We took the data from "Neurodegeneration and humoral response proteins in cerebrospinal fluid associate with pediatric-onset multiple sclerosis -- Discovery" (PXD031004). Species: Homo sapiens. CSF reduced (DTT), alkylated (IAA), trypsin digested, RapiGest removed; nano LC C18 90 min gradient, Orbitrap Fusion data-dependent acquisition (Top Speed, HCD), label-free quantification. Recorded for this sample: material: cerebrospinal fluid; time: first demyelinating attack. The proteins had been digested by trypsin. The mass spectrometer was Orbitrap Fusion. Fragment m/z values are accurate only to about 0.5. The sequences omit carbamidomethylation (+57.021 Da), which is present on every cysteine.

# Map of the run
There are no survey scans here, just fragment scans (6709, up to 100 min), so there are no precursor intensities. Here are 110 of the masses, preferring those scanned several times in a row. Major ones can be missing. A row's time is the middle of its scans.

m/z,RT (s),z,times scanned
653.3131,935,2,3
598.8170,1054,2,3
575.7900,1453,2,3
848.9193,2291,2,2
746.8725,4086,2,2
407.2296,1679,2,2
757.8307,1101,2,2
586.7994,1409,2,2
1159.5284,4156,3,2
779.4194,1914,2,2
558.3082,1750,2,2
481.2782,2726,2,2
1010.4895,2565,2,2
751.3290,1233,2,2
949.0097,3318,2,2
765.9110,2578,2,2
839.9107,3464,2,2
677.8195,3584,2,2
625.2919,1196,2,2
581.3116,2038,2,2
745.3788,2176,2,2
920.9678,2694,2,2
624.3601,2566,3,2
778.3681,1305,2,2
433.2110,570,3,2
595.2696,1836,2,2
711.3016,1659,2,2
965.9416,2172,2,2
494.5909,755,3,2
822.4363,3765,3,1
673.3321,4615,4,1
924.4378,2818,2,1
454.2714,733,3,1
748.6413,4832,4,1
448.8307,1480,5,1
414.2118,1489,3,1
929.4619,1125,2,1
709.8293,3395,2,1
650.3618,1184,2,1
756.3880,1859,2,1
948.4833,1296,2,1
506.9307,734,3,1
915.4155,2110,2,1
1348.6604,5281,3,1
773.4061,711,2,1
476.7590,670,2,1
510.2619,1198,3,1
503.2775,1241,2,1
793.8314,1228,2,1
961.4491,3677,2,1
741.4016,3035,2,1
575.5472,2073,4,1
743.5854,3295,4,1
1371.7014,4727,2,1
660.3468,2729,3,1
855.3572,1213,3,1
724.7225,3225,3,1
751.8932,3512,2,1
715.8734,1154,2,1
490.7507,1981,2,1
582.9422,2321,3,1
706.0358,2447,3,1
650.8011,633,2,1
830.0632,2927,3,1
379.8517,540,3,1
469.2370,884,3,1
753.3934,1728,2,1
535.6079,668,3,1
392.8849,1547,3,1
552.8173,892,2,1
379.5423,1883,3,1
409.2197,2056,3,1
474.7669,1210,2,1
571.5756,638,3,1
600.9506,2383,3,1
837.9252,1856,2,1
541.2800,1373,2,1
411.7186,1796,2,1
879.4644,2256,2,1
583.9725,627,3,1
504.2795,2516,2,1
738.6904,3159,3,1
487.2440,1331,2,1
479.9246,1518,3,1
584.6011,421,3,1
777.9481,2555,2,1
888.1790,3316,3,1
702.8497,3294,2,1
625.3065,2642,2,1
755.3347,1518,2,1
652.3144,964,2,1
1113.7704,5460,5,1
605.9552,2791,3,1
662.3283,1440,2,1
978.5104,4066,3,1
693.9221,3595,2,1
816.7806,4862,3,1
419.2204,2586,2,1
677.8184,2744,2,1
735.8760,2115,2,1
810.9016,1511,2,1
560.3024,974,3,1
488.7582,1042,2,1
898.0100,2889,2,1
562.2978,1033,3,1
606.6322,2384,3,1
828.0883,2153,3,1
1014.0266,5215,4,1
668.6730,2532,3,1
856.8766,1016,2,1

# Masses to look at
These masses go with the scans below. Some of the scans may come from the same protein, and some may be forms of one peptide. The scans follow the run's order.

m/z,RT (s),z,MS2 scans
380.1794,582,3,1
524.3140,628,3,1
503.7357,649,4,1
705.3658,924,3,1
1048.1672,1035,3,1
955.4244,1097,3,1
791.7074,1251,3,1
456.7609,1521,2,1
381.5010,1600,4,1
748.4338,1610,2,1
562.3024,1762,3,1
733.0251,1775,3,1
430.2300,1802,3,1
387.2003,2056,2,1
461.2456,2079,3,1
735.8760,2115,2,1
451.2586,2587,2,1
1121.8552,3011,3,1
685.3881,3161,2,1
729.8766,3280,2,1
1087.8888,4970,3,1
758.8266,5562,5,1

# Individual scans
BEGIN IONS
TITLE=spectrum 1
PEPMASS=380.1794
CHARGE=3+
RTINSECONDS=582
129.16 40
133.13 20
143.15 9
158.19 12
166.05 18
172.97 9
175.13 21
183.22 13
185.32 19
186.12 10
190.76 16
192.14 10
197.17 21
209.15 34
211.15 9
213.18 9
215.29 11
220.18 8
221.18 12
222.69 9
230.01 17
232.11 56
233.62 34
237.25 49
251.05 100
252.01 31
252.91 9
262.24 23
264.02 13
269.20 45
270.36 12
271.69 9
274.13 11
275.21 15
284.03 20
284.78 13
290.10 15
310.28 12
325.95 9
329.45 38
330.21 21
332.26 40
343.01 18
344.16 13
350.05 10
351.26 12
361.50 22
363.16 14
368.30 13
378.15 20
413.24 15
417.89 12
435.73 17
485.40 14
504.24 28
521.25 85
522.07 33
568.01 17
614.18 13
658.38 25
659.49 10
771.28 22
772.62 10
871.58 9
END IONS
Ranking:
* MHVLHCQ(+0.98)GR: firm, 99%
From: Complement component C7 (C7, P10643)
Fragment assignments:
b2-H2O	251.05
y4	521.25
y2	232.11
b2	269.20
y5^2	329.45
y4 isotope	522.07
y8^2 or y4-NH3	504.24
y5	658.38
y6	771.28
y1	175.13
y7^2	435.73
b3	368.30
y5 isotope	659.49

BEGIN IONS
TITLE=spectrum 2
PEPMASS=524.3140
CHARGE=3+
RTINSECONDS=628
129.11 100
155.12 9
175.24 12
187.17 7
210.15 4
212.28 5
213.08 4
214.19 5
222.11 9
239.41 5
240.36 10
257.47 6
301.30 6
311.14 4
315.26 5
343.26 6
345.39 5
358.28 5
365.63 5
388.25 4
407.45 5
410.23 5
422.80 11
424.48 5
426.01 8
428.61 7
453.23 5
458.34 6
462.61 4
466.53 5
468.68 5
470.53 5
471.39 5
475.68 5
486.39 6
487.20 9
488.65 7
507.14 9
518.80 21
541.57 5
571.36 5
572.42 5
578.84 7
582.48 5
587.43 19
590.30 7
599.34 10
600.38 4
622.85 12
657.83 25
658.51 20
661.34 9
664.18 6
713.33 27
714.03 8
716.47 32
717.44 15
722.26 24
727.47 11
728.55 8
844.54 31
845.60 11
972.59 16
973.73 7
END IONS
Ranking:
* ENELLQKKITNLK: good, 90%
From: Girdin (CCDC88A, Q3V6T2)
Fragment assignments:
y1-H2O	129.11
y6	716.47
y7	844.54
y8	972.59
y6 isotope	717.44
b6	727.47
y7 isotope	845.60
y7^2	422.80
b5	599.34
y8^2	487.20
y8 isotope	973.73
b5 isotope	600.38

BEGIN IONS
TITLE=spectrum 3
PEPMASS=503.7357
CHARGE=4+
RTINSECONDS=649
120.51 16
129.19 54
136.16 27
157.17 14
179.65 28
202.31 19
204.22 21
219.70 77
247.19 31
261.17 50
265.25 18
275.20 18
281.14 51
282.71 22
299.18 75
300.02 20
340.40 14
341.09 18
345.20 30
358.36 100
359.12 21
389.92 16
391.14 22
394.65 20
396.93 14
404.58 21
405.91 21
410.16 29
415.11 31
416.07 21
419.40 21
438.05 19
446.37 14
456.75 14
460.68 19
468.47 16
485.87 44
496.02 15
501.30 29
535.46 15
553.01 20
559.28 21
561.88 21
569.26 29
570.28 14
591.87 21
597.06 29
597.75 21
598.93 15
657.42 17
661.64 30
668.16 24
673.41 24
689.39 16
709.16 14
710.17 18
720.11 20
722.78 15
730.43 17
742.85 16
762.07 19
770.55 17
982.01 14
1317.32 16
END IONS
Ranking:
* EYGSLKDSTKDDNSNPGGK: firm, 99%
From: Secretogranin-3 (SCG3, Q8WXD2)
Fragment assignments:
y4	358.36
y1-H2O	129.19
y3	261.17
b12-H2O^2	661.64
y4^2	179.65
Imm-Y	136.16
y7	673.41
y13^2	668.16
y2	204.22
y6	559.28
b14-H2O^2	762.07
b2-H2O	275.20
a2	265.25

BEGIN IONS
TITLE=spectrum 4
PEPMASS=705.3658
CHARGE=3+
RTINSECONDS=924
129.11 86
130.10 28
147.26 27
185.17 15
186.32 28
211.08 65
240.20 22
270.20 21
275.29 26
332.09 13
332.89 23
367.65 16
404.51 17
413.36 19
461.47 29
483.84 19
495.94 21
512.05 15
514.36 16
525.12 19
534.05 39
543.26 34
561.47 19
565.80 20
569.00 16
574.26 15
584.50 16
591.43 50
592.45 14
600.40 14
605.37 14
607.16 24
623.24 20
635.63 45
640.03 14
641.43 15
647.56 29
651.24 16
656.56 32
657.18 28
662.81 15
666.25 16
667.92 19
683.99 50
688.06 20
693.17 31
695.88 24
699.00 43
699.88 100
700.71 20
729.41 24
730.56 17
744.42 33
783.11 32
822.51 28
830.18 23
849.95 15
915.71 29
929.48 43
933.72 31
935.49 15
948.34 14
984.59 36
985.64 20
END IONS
Ranking:
* VLYRPDGQHDGKLYSTHK: firm, 99%
From: Contactin-1 (CNTN1, Q12860)
Fragment assignments:
y1-H2O	129.11
b10^2	591.43
b12^2	683.99
y5	635.63
b8	929.48
b9^2	534.05
b17^2	984.59
b6	744.42
y8	933.72
y1	147.26
y9^2 or b9-H2O^2	525.12
b4-H2O	514.36

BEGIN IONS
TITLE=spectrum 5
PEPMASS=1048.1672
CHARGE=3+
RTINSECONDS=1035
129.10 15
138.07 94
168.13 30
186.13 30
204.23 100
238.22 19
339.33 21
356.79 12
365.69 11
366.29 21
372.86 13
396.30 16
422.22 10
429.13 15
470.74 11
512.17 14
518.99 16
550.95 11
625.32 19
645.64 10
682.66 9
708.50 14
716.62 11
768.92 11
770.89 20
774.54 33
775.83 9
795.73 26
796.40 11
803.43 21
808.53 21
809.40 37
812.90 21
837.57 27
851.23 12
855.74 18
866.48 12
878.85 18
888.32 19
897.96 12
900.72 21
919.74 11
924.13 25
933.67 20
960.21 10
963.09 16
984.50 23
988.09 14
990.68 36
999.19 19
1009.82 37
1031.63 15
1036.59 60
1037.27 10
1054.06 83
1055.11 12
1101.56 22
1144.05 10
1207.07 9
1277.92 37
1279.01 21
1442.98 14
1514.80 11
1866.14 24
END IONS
Ranking:
* DGSPGGKGDRGENGSPGAPGAPGHPGPPGPVGPAGK: good, 90%
From: Collagen alpha-1(III) chain (COL3A1, P02461)
Fragment assignments:
y2	204.23
y3^2	138.07
y35^3	1009.82
y19^2	809.40
y2-H2O	186.13
b11	984.50
b4-H2O	339.33
y11	933.67
y7	625.32
b5-H2O	396.30
y1-H2O	129.10
y5	429.13
b22^2	960.21
y8	682.66

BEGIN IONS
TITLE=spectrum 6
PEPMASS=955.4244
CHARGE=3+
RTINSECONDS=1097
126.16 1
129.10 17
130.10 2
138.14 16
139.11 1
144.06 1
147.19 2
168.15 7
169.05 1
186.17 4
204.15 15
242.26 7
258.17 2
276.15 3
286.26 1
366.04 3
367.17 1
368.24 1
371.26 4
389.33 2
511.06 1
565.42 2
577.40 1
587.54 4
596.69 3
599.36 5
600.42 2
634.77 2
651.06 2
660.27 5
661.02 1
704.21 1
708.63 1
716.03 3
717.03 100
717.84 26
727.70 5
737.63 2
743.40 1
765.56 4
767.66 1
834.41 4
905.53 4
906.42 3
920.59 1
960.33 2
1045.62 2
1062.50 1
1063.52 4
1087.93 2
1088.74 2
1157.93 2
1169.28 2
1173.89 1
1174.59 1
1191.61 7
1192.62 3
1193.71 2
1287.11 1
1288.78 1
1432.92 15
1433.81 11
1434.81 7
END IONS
Ranking:
* DCSQEDNNVEGLAHLM(+15.99)MGDQGKSKGK: tentative, 45%
* DCSQEDNNVEGLAHLMM(+15.99)GDQGKSKGK: tentative, 45%
The doubt is over which residue is modified.
From: Neurexin-1 (NRXN1, Q9ULB1)
Fragment assignments for the leading candidate:
y13^2 or b13^2	717.03
y1-H2O	129.10
y2	204.15
y13	1432.92
y13 isotope	1433.81
b10	1191.61
y2-H2O	186.17
y6-NH3	587.54
b2	276.15
b10 isotope	1192.62

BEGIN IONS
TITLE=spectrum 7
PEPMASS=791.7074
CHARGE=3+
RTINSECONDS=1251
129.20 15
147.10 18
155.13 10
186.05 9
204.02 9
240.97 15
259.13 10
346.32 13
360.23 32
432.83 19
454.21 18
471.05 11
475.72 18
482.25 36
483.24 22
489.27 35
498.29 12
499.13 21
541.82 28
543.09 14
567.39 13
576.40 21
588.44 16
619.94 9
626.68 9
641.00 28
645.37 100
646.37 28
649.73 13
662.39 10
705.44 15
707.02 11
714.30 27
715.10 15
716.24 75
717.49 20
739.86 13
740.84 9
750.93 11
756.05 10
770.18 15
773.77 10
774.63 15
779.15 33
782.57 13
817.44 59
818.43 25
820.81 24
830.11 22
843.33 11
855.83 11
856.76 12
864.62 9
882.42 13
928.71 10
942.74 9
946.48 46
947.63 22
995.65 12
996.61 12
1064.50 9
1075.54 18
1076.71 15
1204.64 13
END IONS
Ranking:
* KSEHPESSLSSEEETAGVENVK: firm, 99%
From: Receptor-type tyrosine-protein phosphatase N2 (PTPRN2, Q92932)
Fragment assignments:
y6	645.37
y7	716.24
y8	817.44
y9	946.48
b4	482.25
y4	489.27
b14^2	779.15
y3	360.23
b10^2	541.82
b12-H2O^2	641.00
b13^2	714.30
y8 isotope	818.43
y9 isotope	947.63
b11-H2O^2	576.40
y10	1075.54
y1	147.10
a4	454.21
y5	588.44
y10 isotope	1076.71
b13-H2O^2	705.44
y11	1204.64
b8	882.42
b12^2	649.73
b9^2	498.29
b20^2 or b10-H2O	1064.50

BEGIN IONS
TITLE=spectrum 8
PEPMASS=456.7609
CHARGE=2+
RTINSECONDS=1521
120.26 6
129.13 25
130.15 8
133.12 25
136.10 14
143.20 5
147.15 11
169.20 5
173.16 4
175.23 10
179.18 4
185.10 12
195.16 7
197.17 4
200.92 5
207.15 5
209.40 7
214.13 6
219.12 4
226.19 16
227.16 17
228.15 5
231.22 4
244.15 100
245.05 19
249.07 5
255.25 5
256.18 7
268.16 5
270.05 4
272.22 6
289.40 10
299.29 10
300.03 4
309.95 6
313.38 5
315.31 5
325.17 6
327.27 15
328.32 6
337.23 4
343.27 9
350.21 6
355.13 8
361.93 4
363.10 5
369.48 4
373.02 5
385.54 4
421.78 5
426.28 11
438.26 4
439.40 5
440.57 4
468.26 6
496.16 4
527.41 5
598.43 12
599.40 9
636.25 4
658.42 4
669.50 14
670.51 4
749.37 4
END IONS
Ranking:
* DQAAALVPK: firm, 99%
From: Adherens junction-associated protein 1 (AJAP1, Q9UKB5)
Fragment assignments:
b2 or y2	244.15
y1-H2O	129.13
b2-NH3 or y2-NH3	227.16
y2-H2O or b2-H2O	226.19
y7	669.50
y6	598.43
y1	147.15
y3	343.27
b3	315.31
y5	527.41
y7 isotope	670.51
b8-NH3	749.37

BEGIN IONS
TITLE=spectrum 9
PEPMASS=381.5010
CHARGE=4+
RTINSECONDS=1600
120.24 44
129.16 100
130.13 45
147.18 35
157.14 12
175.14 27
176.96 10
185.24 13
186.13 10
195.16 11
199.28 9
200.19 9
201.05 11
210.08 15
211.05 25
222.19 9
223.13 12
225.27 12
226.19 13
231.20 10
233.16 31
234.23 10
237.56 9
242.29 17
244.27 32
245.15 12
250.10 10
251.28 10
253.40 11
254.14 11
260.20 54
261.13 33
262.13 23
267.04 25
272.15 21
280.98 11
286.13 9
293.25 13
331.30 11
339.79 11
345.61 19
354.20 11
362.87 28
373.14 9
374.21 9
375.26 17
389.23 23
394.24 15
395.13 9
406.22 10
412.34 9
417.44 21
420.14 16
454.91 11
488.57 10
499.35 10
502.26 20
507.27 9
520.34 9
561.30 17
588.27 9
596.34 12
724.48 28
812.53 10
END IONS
Ranking:
* LKFIIPSPKRPVK: firm, 99%
From: Apolipoprotein B-100 (APOB, P04114)
Fragment assignments:
y1-H2O	129.16
Imm-F	120.24
y1	147.18
y6	724.48
y6^2	362.87
b3	389.23
b4	502.26
b2 or y6^3	242.29
y8^2	454.91
b3^2	195.16
y4	499.35
y7^2	406.22

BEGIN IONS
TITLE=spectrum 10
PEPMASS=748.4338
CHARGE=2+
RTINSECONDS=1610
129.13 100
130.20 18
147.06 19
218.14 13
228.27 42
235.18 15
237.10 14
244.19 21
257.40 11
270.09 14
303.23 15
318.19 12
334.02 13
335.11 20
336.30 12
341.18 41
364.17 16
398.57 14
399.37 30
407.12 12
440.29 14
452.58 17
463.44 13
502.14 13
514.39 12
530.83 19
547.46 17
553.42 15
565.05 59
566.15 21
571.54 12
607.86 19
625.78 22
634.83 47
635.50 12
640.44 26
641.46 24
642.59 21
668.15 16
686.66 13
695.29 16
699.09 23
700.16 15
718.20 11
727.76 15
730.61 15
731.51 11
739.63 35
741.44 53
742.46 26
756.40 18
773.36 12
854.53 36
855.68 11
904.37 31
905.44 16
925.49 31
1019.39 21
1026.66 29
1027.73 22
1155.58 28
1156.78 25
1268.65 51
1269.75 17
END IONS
Ranking:
* VKIETALTSLHQR: firm, 99%
From: Neuronal pentraxin-1 (NPTX1, Q15818)
Fragment assignments:
y6	741.44
y11	1268.65
y11^2	634.83
b2	228.27
b3	341.18
y7	854.53
precursor-H2O^2	739.63
y8	925.49
y9	1026.66
y10	1155.58
y5	640.44
y6 isotope	742.46
y12^2	699.09
y9 isotope	1027.73
y11 isotope	1269.75
y4 or b5-H2O	553.42
y2	303.23
y3	440.29
y8^2 or b9-H2O^2	463.44
b5	571.54
y7 isotope	855.68

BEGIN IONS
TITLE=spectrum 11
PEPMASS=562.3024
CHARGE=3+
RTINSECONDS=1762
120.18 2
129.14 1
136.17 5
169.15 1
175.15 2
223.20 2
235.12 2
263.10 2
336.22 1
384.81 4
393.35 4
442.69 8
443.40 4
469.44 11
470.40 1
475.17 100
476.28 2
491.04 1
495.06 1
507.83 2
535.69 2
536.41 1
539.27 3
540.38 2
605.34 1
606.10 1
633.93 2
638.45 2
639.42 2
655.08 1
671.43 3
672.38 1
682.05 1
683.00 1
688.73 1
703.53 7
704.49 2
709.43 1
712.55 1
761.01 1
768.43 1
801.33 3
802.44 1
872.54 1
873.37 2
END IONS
Ranking:
* FDPVRGEVPPRYPR: good, 90%
From: Hemopexin (HPX, P02790)
Fragment assignments:
y12^3	475.17
y7^2 or y11^3	442.69
Imm-Y	136.17
y6^2	393.35
b7	801.33
y5-NH3	671.43
a2	235.12
b7 isotope	802.44

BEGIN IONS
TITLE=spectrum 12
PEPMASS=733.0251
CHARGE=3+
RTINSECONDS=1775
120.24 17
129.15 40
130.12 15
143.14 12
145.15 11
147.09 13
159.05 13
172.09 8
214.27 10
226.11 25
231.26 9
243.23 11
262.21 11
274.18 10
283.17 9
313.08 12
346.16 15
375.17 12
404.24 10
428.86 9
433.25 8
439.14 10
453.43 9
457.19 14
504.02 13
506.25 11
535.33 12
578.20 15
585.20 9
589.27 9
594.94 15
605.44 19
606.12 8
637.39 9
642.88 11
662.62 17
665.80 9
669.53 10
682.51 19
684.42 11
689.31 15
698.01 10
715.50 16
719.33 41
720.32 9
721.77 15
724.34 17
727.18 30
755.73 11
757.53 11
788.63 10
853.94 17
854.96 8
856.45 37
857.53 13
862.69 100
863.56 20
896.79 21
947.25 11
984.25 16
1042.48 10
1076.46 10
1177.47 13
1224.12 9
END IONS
Ranking:
* GSSNKPLNDNQWHNVMISR: firm, 99%
From: Neurexin-1 (NRXN1, Q9ULB1)
Fragment assignments:
y14^2	862.69
y6	719.33
y7	856.45
precursor-H2O^3	727.18
y5	605.44
b4	346.16
b11^2	578.20
b9^2 or b5-NH3	457.19
y7 isotope	857.53
Imm-W	159.05
y3	375.17
y10^2	642.88
y12^2	757.53
y4	506.25
y2	262.21
b7	684.42
b2	145.15
y8	1042.48
y6 isotope	720.32
y7^2 or y10^3	428.86

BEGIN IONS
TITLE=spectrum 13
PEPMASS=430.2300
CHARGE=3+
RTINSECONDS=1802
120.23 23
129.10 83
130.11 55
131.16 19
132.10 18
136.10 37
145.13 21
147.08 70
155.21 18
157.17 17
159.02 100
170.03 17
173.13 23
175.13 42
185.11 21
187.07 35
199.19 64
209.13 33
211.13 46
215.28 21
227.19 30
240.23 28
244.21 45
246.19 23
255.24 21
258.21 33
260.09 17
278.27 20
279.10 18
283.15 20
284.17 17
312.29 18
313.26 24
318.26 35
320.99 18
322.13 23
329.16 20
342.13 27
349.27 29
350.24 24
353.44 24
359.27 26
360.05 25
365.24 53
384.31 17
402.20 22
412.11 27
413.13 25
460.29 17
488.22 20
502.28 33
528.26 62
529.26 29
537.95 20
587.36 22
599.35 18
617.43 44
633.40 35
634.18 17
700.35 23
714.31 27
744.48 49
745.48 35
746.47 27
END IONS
Ranking:
* QETEQLVSNLK: tentative, 55%
* RQQEETNRVK selected as M+1: speculative, 15%
* something unlisted: speculative, 30%
Different peptides fit this precursor.
From: Unconventional myosin-Va (MYO5A, Q9Y4I1), if the peptide is right
Fragment assignments for the leading candidate:
y1-H2O	129.10
y1	147.08
b6^2	365.24
b2	258.21
b3-NH3	342.13
b3	359.27
b4	488.22
y2	260.09

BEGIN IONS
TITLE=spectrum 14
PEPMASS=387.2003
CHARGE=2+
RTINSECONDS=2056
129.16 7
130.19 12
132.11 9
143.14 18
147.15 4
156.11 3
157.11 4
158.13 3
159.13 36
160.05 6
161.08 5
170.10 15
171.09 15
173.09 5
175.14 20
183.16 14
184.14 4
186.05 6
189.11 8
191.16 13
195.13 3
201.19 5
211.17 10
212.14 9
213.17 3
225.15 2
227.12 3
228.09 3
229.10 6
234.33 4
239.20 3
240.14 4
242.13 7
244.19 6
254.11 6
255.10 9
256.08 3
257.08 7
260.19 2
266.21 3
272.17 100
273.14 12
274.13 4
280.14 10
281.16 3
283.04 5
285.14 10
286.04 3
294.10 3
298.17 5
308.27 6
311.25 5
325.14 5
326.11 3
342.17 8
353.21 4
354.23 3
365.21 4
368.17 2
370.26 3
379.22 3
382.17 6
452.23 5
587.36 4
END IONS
Ranking: no reliable match

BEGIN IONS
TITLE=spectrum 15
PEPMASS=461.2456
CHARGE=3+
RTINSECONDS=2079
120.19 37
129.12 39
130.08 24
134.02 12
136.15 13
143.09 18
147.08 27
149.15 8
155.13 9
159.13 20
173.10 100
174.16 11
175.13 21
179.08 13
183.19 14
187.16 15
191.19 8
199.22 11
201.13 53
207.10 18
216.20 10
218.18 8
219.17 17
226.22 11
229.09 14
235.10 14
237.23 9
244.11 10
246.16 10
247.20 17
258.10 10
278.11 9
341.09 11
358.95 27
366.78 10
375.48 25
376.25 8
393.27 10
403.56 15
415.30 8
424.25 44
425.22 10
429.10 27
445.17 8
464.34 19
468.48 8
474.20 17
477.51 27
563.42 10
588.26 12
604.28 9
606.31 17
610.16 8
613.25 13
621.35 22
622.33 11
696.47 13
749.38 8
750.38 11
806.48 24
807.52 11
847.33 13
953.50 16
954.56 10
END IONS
Ranking:
* GEAGLPGAPGFPGVR: tentative, 60%
* EGTKGDPGPAGLPGK selected as M+1: speculative, 10%
* something unlisted: speculative, 30%
Different peptides fit this precursor.
From: Collagen alpha-1(XXII) chain (COL22A1, Q8NFW1), if the peptide is right
Fragment assignments for the leading candidate:
Imm-F	120.19
y9^2	429.10
y1	175.13
a2	159.13
b2	187.16
b9	750.38
b3	258.10
b14^2	604.28

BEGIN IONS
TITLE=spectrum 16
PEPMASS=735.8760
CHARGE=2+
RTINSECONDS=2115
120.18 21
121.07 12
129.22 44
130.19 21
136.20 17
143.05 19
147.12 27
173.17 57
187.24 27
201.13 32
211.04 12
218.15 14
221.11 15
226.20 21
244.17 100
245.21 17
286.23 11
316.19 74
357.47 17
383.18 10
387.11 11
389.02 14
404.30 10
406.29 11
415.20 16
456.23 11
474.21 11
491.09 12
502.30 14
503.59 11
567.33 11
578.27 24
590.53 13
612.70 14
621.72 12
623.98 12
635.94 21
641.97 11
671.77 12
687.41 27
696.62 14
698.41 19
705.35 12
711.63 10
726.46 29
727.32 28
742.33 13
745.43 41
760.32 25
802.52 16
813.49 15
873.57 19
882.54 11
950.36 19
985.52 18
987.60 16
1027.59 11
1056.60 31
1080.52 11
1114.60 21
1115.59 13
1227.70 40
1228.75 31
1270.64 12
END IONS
Ranking:
* ATADTPAPASSGLSPK: good, 90%
From: Zinc finger C3H1 domain-containing protein (ZFC3H1, O60293)
Fragment assignments:
y2 or b3	244.17
b2	173.17
y1-H2O	129.22
y13	1227.70
y13 isotope	1228.75
y1	147.12
b3-H2O or y2-H2O	226.20
b12	1027.59

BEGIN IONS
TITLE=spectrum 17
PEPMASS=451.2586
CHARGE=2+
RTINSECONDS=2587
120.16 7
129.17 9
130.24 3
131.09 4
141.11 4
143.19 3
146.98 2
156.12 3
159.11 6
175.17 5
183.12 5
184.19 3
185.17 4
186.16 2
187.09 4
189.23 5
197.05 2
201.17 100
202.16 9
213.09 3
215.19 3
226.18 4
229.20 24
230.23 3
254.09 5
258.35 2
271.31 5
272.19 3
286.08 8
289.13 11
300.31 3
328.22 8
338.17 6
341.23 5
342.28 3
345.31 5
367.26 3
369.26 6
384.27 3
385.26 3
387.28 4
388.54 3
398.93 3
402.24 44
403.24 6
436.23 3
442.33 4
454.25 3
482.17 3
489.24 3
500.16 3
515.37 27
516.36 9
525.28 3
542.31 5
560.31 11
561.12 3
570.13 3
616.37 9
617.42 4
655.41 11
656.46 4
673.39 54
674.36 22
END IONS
Ranking:
* DLGTLGGRI: firm, 99%
From: a variant or close relative of Phosphoinositide-3-kinase-interacting protein 1 (PIK3IP1, Q96FE7)
Fragment assignments:
a2	201.17
y7	673.39
y4	402.24
y5	515.37
b2	229.20
y7 isotope	674.36
y7-H2O	655.41
y5 isotope	516.36
y6	616.37
y3-NH3 or y7-H2O^2	328.22
b3	286.08
y4 isotope	403.24
b4-H2O	369.26
y3	345.31
y6 isotope	617.42
b4	387.28

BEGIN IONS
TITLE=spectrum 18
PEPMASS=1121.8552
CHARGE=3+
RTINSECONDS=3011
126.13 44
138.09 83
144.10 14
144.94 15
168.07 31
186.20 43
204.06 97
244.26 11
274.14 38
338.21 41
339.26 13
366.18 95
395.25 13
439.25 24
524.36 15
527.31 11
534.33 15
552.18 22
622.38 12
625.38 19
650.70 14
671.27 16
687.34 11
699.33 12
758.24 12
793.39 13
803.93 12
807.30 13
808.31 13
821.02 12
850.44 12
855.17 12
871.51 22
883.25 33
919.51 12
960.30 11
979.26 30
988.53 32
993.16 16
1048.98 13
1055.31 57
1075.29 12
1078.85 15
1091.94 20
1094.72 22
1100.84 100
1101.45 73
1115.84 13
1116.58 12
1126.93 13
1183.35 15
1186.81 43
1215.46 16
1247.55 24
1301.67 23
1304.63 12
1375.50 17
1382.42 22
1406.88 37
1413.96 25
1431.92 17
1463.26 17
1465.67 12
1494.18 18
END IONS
Ranking:
* SLHTLFGDKLCTVATLRETYGEM(+15.99)ADCCAK: good, 90%
From: Albumin (ALB, P02768)
Fragment assignments:
y27^3	1055.31
b3	338.21
y24^2	1406.88
b25^2	1413.96
b4	439.25
y21^2 or b22^2	1247.55
b10-H2O	1094.72
b8	871.51
b26^2	1494.18
y25^2	1463.26
b5-H2O	534.33
a5	524.36
y19^2	1126.93
precursor-H2O^3	1115.84
b6	699.33
y22^2	1304.63
y13^2	803.93
b12^2	687.34

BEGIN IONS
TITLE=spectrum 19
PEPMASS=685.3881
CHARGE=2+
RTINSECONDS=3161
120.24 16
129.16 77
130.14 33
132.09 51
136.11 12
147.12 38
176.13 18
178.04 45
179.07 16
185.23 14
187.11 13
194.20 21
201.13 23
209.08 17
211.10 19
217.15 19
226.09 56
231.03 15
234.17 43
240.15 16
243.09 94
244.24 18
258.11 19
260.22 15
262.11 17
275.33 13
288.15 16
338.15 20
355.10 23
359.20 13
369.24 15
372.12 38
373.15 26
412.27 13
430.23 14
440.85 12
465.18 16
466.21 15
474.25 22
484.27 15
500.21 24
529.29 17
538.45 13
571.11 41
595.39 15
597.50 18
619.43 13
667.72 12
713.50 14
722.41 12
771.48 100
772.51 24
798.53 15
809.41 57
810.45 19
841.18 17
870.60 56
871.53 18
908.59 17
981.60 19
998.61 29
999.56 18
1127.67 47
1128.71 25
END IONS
Ranking:
* EELKPDERIIK: good, 95%
From: Semaphorin-3D (SEMA3D, O95025)
Fragment assignments:
y1-H2O	129.16
y7	870.60
y1	147.12
b3	372.12
y8	998.61
b4	500.21
y8-NH3	981.60
y8 isotope	999.56
y7 isotope	871.53
y4	529.29
y2	260.22
a2	231.03

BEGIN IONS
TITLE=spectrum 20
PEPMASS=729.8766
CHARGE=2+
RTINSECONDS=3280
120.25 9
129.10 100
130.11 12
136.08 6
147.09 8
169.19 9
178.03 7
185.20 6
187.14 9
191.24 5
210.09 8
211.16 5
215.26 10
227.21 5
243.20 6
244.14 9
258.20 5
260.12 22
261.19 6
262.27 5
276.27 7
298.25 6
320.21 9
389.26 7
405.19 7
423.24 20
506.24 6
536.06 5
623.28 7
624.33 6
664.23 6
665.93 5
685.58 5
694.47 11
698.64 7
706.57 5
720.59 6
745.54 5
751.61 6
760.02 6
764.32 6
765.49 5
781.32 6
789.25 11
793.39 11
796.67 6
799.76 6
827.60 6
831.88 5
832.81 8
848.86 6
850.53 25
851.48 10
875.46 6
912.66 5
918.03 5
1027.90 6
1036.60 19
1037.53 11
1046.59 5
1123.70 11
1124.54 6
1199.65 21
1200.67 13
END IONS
Ranking:
* MKYWGVASFLQ(+0.98)K: firm, 99%
From: Retinol-binding protein 4 (RBP4, P02753)
Fragment assignments:
y1-H2O	129.10
y8	850.53
b2	260.12
y10	1199.65
b3	423.24
y9	1036.60
y10 isotope	1200.67
y6	694.47
y9 isotope	1037.53
y7	793.39
y8 isotope	851.48
Imm-F	120.25
y1	147.09
y3	389.26
y2	276.27
y5	623.28
b3-H2O	405.19
b2-NH3	243.20
Imm-Y	136.08
y2-H2O	258.20

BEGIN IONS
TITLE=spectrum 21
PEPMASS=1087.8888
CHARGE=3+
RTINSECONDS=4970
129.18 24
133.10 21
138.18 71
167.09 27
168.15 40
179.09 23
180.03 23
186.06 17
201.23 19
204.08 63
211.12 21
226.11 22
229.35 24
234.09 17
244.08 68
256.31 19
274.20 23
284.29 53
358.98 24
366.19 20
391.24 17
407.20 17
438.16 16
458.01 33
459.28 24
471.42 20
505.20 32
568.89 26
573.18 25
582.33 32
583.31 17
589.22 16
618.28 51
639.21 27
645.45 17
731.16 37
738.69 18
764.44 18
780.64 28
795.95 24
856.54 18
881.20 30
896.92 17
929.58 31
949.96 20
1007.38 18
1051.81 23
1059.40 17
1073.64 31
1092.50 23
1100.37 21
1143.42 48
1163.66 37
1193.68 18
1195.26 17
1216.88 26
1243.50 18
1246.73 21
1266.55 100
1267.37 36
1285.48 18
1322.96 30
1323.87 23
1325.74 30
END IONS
Ranking:
* DQFNLIVFSTEATQWRPSLVPASAENVNK: good, 90%
Fragment assignments:
y23^2	1266.55
b2	244.08
b5	618.28
y21^2	1143.42
b4	505.20
y9	929.58
y13	1325.74
y24^2	1322.96
y22^2	1216.88
y1-H2O	129.18
b2-H2O	226.11
b3	391.24

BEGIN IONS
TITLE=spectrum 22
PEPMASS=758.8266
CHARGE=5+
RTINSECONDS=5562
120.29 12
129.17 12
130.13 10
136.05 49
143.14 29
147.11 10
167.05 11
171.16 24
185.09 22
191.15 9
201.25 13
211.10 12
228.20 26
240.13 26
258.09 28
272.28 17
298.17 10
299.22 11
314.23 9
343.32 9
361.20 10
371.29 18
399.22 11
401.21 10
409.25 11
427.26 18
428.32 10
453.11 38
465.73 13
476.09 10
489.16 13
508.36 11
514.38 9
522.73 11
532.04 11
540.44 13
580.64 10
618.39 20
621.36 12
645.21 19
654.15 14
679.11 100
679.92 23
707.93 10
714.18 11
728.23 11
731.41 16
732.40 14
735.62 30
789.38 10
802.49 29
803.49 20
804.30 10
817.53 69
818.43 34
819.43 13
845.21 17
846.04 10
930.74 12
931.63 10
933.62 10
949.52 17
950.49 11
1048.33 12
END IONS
Ranking:
* AVSMPSFSILGSDVRVPSYTLILPSLELPVLHVPR: good, 90%
From: Apolipoprotein B-100 (APOB, P04114)
Fragment assignments:
y12^2	679.11
y7	817.53
Imm-Y	136.05
y7 isotope	818.43
y13^2	735.62
a2	143.14
b3	258.09
b3-H2O	240.13
b2	171.16
y3	371.29
y2	272.28
b20^2	1048.33
y8	930.74
y5	621.36
y7^2	409.25
y4	508.36
b8-H2O	789.38

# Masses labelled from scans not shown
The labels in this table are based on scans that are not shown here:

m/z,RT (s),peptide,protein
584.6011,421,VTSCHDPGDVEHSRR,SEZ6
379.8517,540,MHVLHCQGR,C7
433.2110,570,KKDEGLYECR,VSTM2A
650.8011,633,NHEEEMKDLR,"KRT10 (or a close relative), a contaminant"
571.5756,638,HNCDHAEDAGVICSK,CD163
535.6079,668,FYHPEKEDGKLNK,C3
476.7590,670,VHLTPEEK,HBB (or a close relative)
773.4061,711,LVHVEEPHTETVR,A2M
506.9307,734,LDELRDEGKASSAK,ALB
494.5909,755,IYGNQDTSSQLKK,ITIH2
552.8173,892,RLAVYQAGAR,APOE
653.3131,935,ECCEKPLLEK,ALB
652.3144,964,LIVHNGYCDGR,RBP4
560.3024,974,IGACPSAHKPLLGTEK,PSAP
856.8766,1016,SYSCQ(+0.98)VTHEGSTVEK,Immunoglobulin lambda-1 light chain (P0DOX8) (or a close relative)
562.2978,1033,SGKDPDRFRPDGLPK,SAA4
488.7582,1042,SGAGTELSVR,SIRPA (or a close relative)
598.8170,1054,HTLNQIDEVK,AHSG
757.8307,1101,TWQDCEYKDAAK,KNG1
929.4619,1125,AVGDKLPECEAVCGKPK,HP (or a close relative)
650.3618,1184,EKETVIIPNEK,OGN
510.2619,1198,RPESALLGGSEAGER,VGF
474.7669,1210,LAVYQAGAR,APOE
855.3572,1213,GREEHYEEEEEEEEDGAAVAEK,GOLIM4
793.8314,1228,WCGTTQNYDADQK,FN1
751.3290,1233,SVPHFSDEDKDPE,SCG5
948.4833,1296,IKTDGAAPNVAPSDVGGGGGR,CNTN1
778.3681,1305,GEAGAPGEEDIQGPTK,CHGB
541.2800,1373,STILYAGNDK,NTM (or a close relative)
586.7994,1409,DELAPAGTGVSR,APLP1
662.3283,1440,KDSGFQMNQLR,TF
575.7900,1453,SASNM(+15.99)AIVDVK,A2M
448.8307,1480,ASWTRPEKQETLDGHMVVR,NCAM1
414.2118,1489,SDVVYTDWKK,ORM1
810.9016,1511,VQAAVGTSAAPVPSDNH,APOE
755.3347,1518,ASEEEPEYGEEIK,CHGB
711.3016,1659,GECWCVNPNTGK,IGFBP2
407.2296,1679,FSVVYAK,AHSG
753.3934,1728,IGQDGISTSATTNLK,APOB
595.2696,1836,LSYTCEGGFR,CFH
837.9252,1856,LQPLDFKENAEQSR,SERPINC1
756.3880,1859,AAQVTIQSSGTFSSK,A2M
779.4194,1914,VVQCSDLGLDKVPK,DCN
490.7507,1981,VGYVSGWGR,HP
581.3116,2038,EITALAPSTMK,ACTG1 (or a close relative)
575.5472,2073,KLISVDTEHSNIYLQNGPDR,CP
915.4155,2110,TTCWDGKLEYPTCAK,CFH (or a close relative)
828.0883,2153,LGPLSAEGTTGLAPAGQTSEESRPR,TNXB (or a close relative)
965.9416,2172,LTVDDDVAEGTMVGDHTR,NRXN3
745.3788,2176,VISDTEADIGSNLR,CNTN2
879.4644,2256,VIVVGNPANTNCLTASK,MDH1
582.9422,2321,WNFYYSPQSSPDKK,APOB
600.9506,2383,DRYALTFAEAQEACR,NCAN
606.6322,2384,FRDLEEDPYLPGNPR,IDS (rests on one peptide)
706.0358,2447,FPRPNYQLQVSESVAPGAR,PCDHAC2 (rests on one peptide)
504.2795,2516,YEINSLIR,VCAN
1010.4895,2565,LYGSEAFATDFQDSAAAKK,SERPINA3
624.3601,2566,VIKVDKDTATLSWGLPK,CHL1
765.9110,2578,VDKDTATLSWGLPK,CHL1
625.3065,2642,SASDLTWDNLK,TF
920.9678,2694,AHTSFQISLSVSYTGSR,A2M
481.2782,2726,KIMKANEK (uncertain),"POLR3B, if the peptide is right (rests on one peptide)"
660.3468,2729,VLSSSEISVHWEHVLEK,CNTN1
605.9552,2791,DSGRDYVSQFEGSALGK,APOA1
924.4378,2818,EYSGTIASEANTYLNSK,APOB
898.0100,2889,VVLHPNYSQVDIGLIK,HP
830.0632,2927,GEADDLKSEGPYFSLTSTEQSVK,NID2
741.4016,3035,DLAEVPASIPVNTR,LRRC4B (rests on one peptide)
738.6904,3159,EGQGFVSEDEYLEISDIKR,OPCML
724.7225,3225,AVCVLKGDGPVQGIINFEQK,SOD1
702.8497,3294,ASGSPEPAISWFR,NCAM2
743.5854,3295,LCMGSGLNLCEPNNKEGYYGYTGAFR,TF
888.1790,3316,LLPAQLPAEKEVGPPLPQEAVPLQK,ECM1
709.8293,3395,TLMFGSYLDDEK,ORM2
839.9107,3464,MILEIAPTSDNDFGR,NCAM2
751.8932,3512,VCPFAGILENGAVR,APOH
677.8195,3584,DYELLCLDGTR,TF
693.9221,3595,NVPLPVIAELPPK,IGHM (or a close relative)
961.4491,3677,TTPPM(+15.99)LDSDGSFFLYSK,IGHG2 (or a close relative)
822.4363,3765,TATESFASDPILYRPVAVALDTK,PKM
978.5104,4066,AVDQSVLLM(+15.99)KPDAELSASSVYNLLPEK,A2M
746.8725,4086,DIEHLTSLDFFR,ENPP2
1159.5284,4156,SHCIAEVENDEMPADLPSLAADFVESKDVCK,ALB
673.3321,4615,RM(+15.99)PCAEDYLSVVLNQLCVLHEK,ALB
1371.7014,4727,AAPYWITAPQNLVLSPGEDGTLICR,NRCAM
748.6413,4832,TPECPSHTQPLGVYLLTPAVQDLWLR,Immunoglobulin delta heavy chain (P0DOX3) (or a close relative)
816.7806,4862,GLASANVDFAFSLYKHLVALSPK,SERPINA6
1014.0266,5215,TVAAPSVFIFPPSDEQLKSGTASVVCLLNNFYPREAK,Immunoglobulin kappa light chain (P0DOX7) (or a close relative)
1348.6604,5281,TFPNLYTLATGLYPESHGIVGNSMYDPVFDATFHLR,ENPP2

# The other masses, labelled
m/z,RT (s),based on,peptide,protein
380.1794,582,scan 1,MHVLHCQ(+0.98)GR,C7
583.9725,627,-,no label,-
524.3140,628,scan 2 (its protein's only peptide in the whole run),ENELLQKKITNLK,CCDC88A (rests on one peptide)
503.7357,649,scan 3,EYGSLKDSTKDDNSNPGGK,SCG3
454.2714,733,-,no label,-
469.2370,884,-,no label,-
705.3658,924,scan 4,VLYRPDGQHDGKLYSTHK,CNTN1
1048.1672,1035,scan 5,DGSPGGKGDRGENGSPGAPGAPGHPGPPGPVGPAGK,COL3A1
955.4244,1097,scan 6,DCSQEDNNVEGLAHLM(+15.99)MGDQGKSKGK (site uncertain),NRXN1
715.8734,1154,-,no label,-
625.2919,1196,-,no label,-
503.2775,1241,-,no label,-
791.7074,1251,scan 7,KSEHPESSLSSEEETAGVENVK,PTPRN2
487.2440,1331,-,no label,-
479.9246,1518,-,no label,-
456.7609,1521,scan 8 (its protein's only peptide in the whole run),DQAAALVPK,AJAP1 (rests on one peptide)
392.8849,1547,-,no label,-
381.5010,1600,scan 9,LKFIIPSPKRPVK,APOB
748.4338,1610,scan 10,VKIETALTSLHQR,NPTX1
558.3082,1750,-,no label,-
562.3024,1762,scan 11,FDPVRGEVPPRYPR,HPX
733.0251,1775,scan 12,GSSNKPLNDNQWHNVMISR,NRXN1
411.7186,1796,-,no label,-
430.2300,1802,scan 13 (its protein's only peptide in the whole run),QETEQLVSNLK (uncertain),"MYO5A, if the peptide is right (rests on one peptide)"
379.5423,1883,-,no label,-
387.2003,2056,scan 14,no label,-
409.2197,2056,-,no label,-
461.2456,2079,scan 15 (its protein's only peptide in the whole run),GEAGLPGAPGFPGVR (uncertain),"COL22A1, if the peptide is right (rests on one peptide)"
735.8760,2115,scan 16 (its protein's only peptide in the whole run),ATADTPAPASSGLSPK,ZFC3H1 (rests on one peptide)
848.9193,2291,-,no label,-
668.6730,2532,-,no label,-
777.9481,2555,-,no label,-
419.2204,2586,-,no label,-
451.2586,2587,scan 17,DLGTLGGRI,a variant or close relative of PIK3IP1
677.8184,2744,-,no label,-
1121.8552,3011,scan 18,SLHTLFGDKLCTVATLRETYGEM(+15.99)ADCCAK,ALB
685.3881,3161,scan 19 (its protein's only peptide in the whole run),EELKPDERIIK,SEMA3D (rests on one peptide)
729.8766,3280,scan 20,MKYWGVASFLQ(+0.98)K,RBP4
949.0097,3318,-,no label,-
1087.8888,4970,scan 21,DQFNLIVFSTEATQWRPSLVPASAENVNK,-
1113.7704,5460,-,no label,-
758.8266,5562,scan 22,AVSMPSFSILGSDVRVPSYTLILPSLELPVLHVPR,APOB

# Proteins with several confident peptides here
- Scans 6 and 12: 2 peptides of Neurexin-1 (NRXN1, Q9ULB1). These scans cover residues 254-279 and 977-995 of its 1477 residues.
- Scans 9 and 22: 2 peptides of Apolipoprotein B-100 (APOB, P04114). These scans cover residues 922-934 and 3277-3311 of its 4563 residues.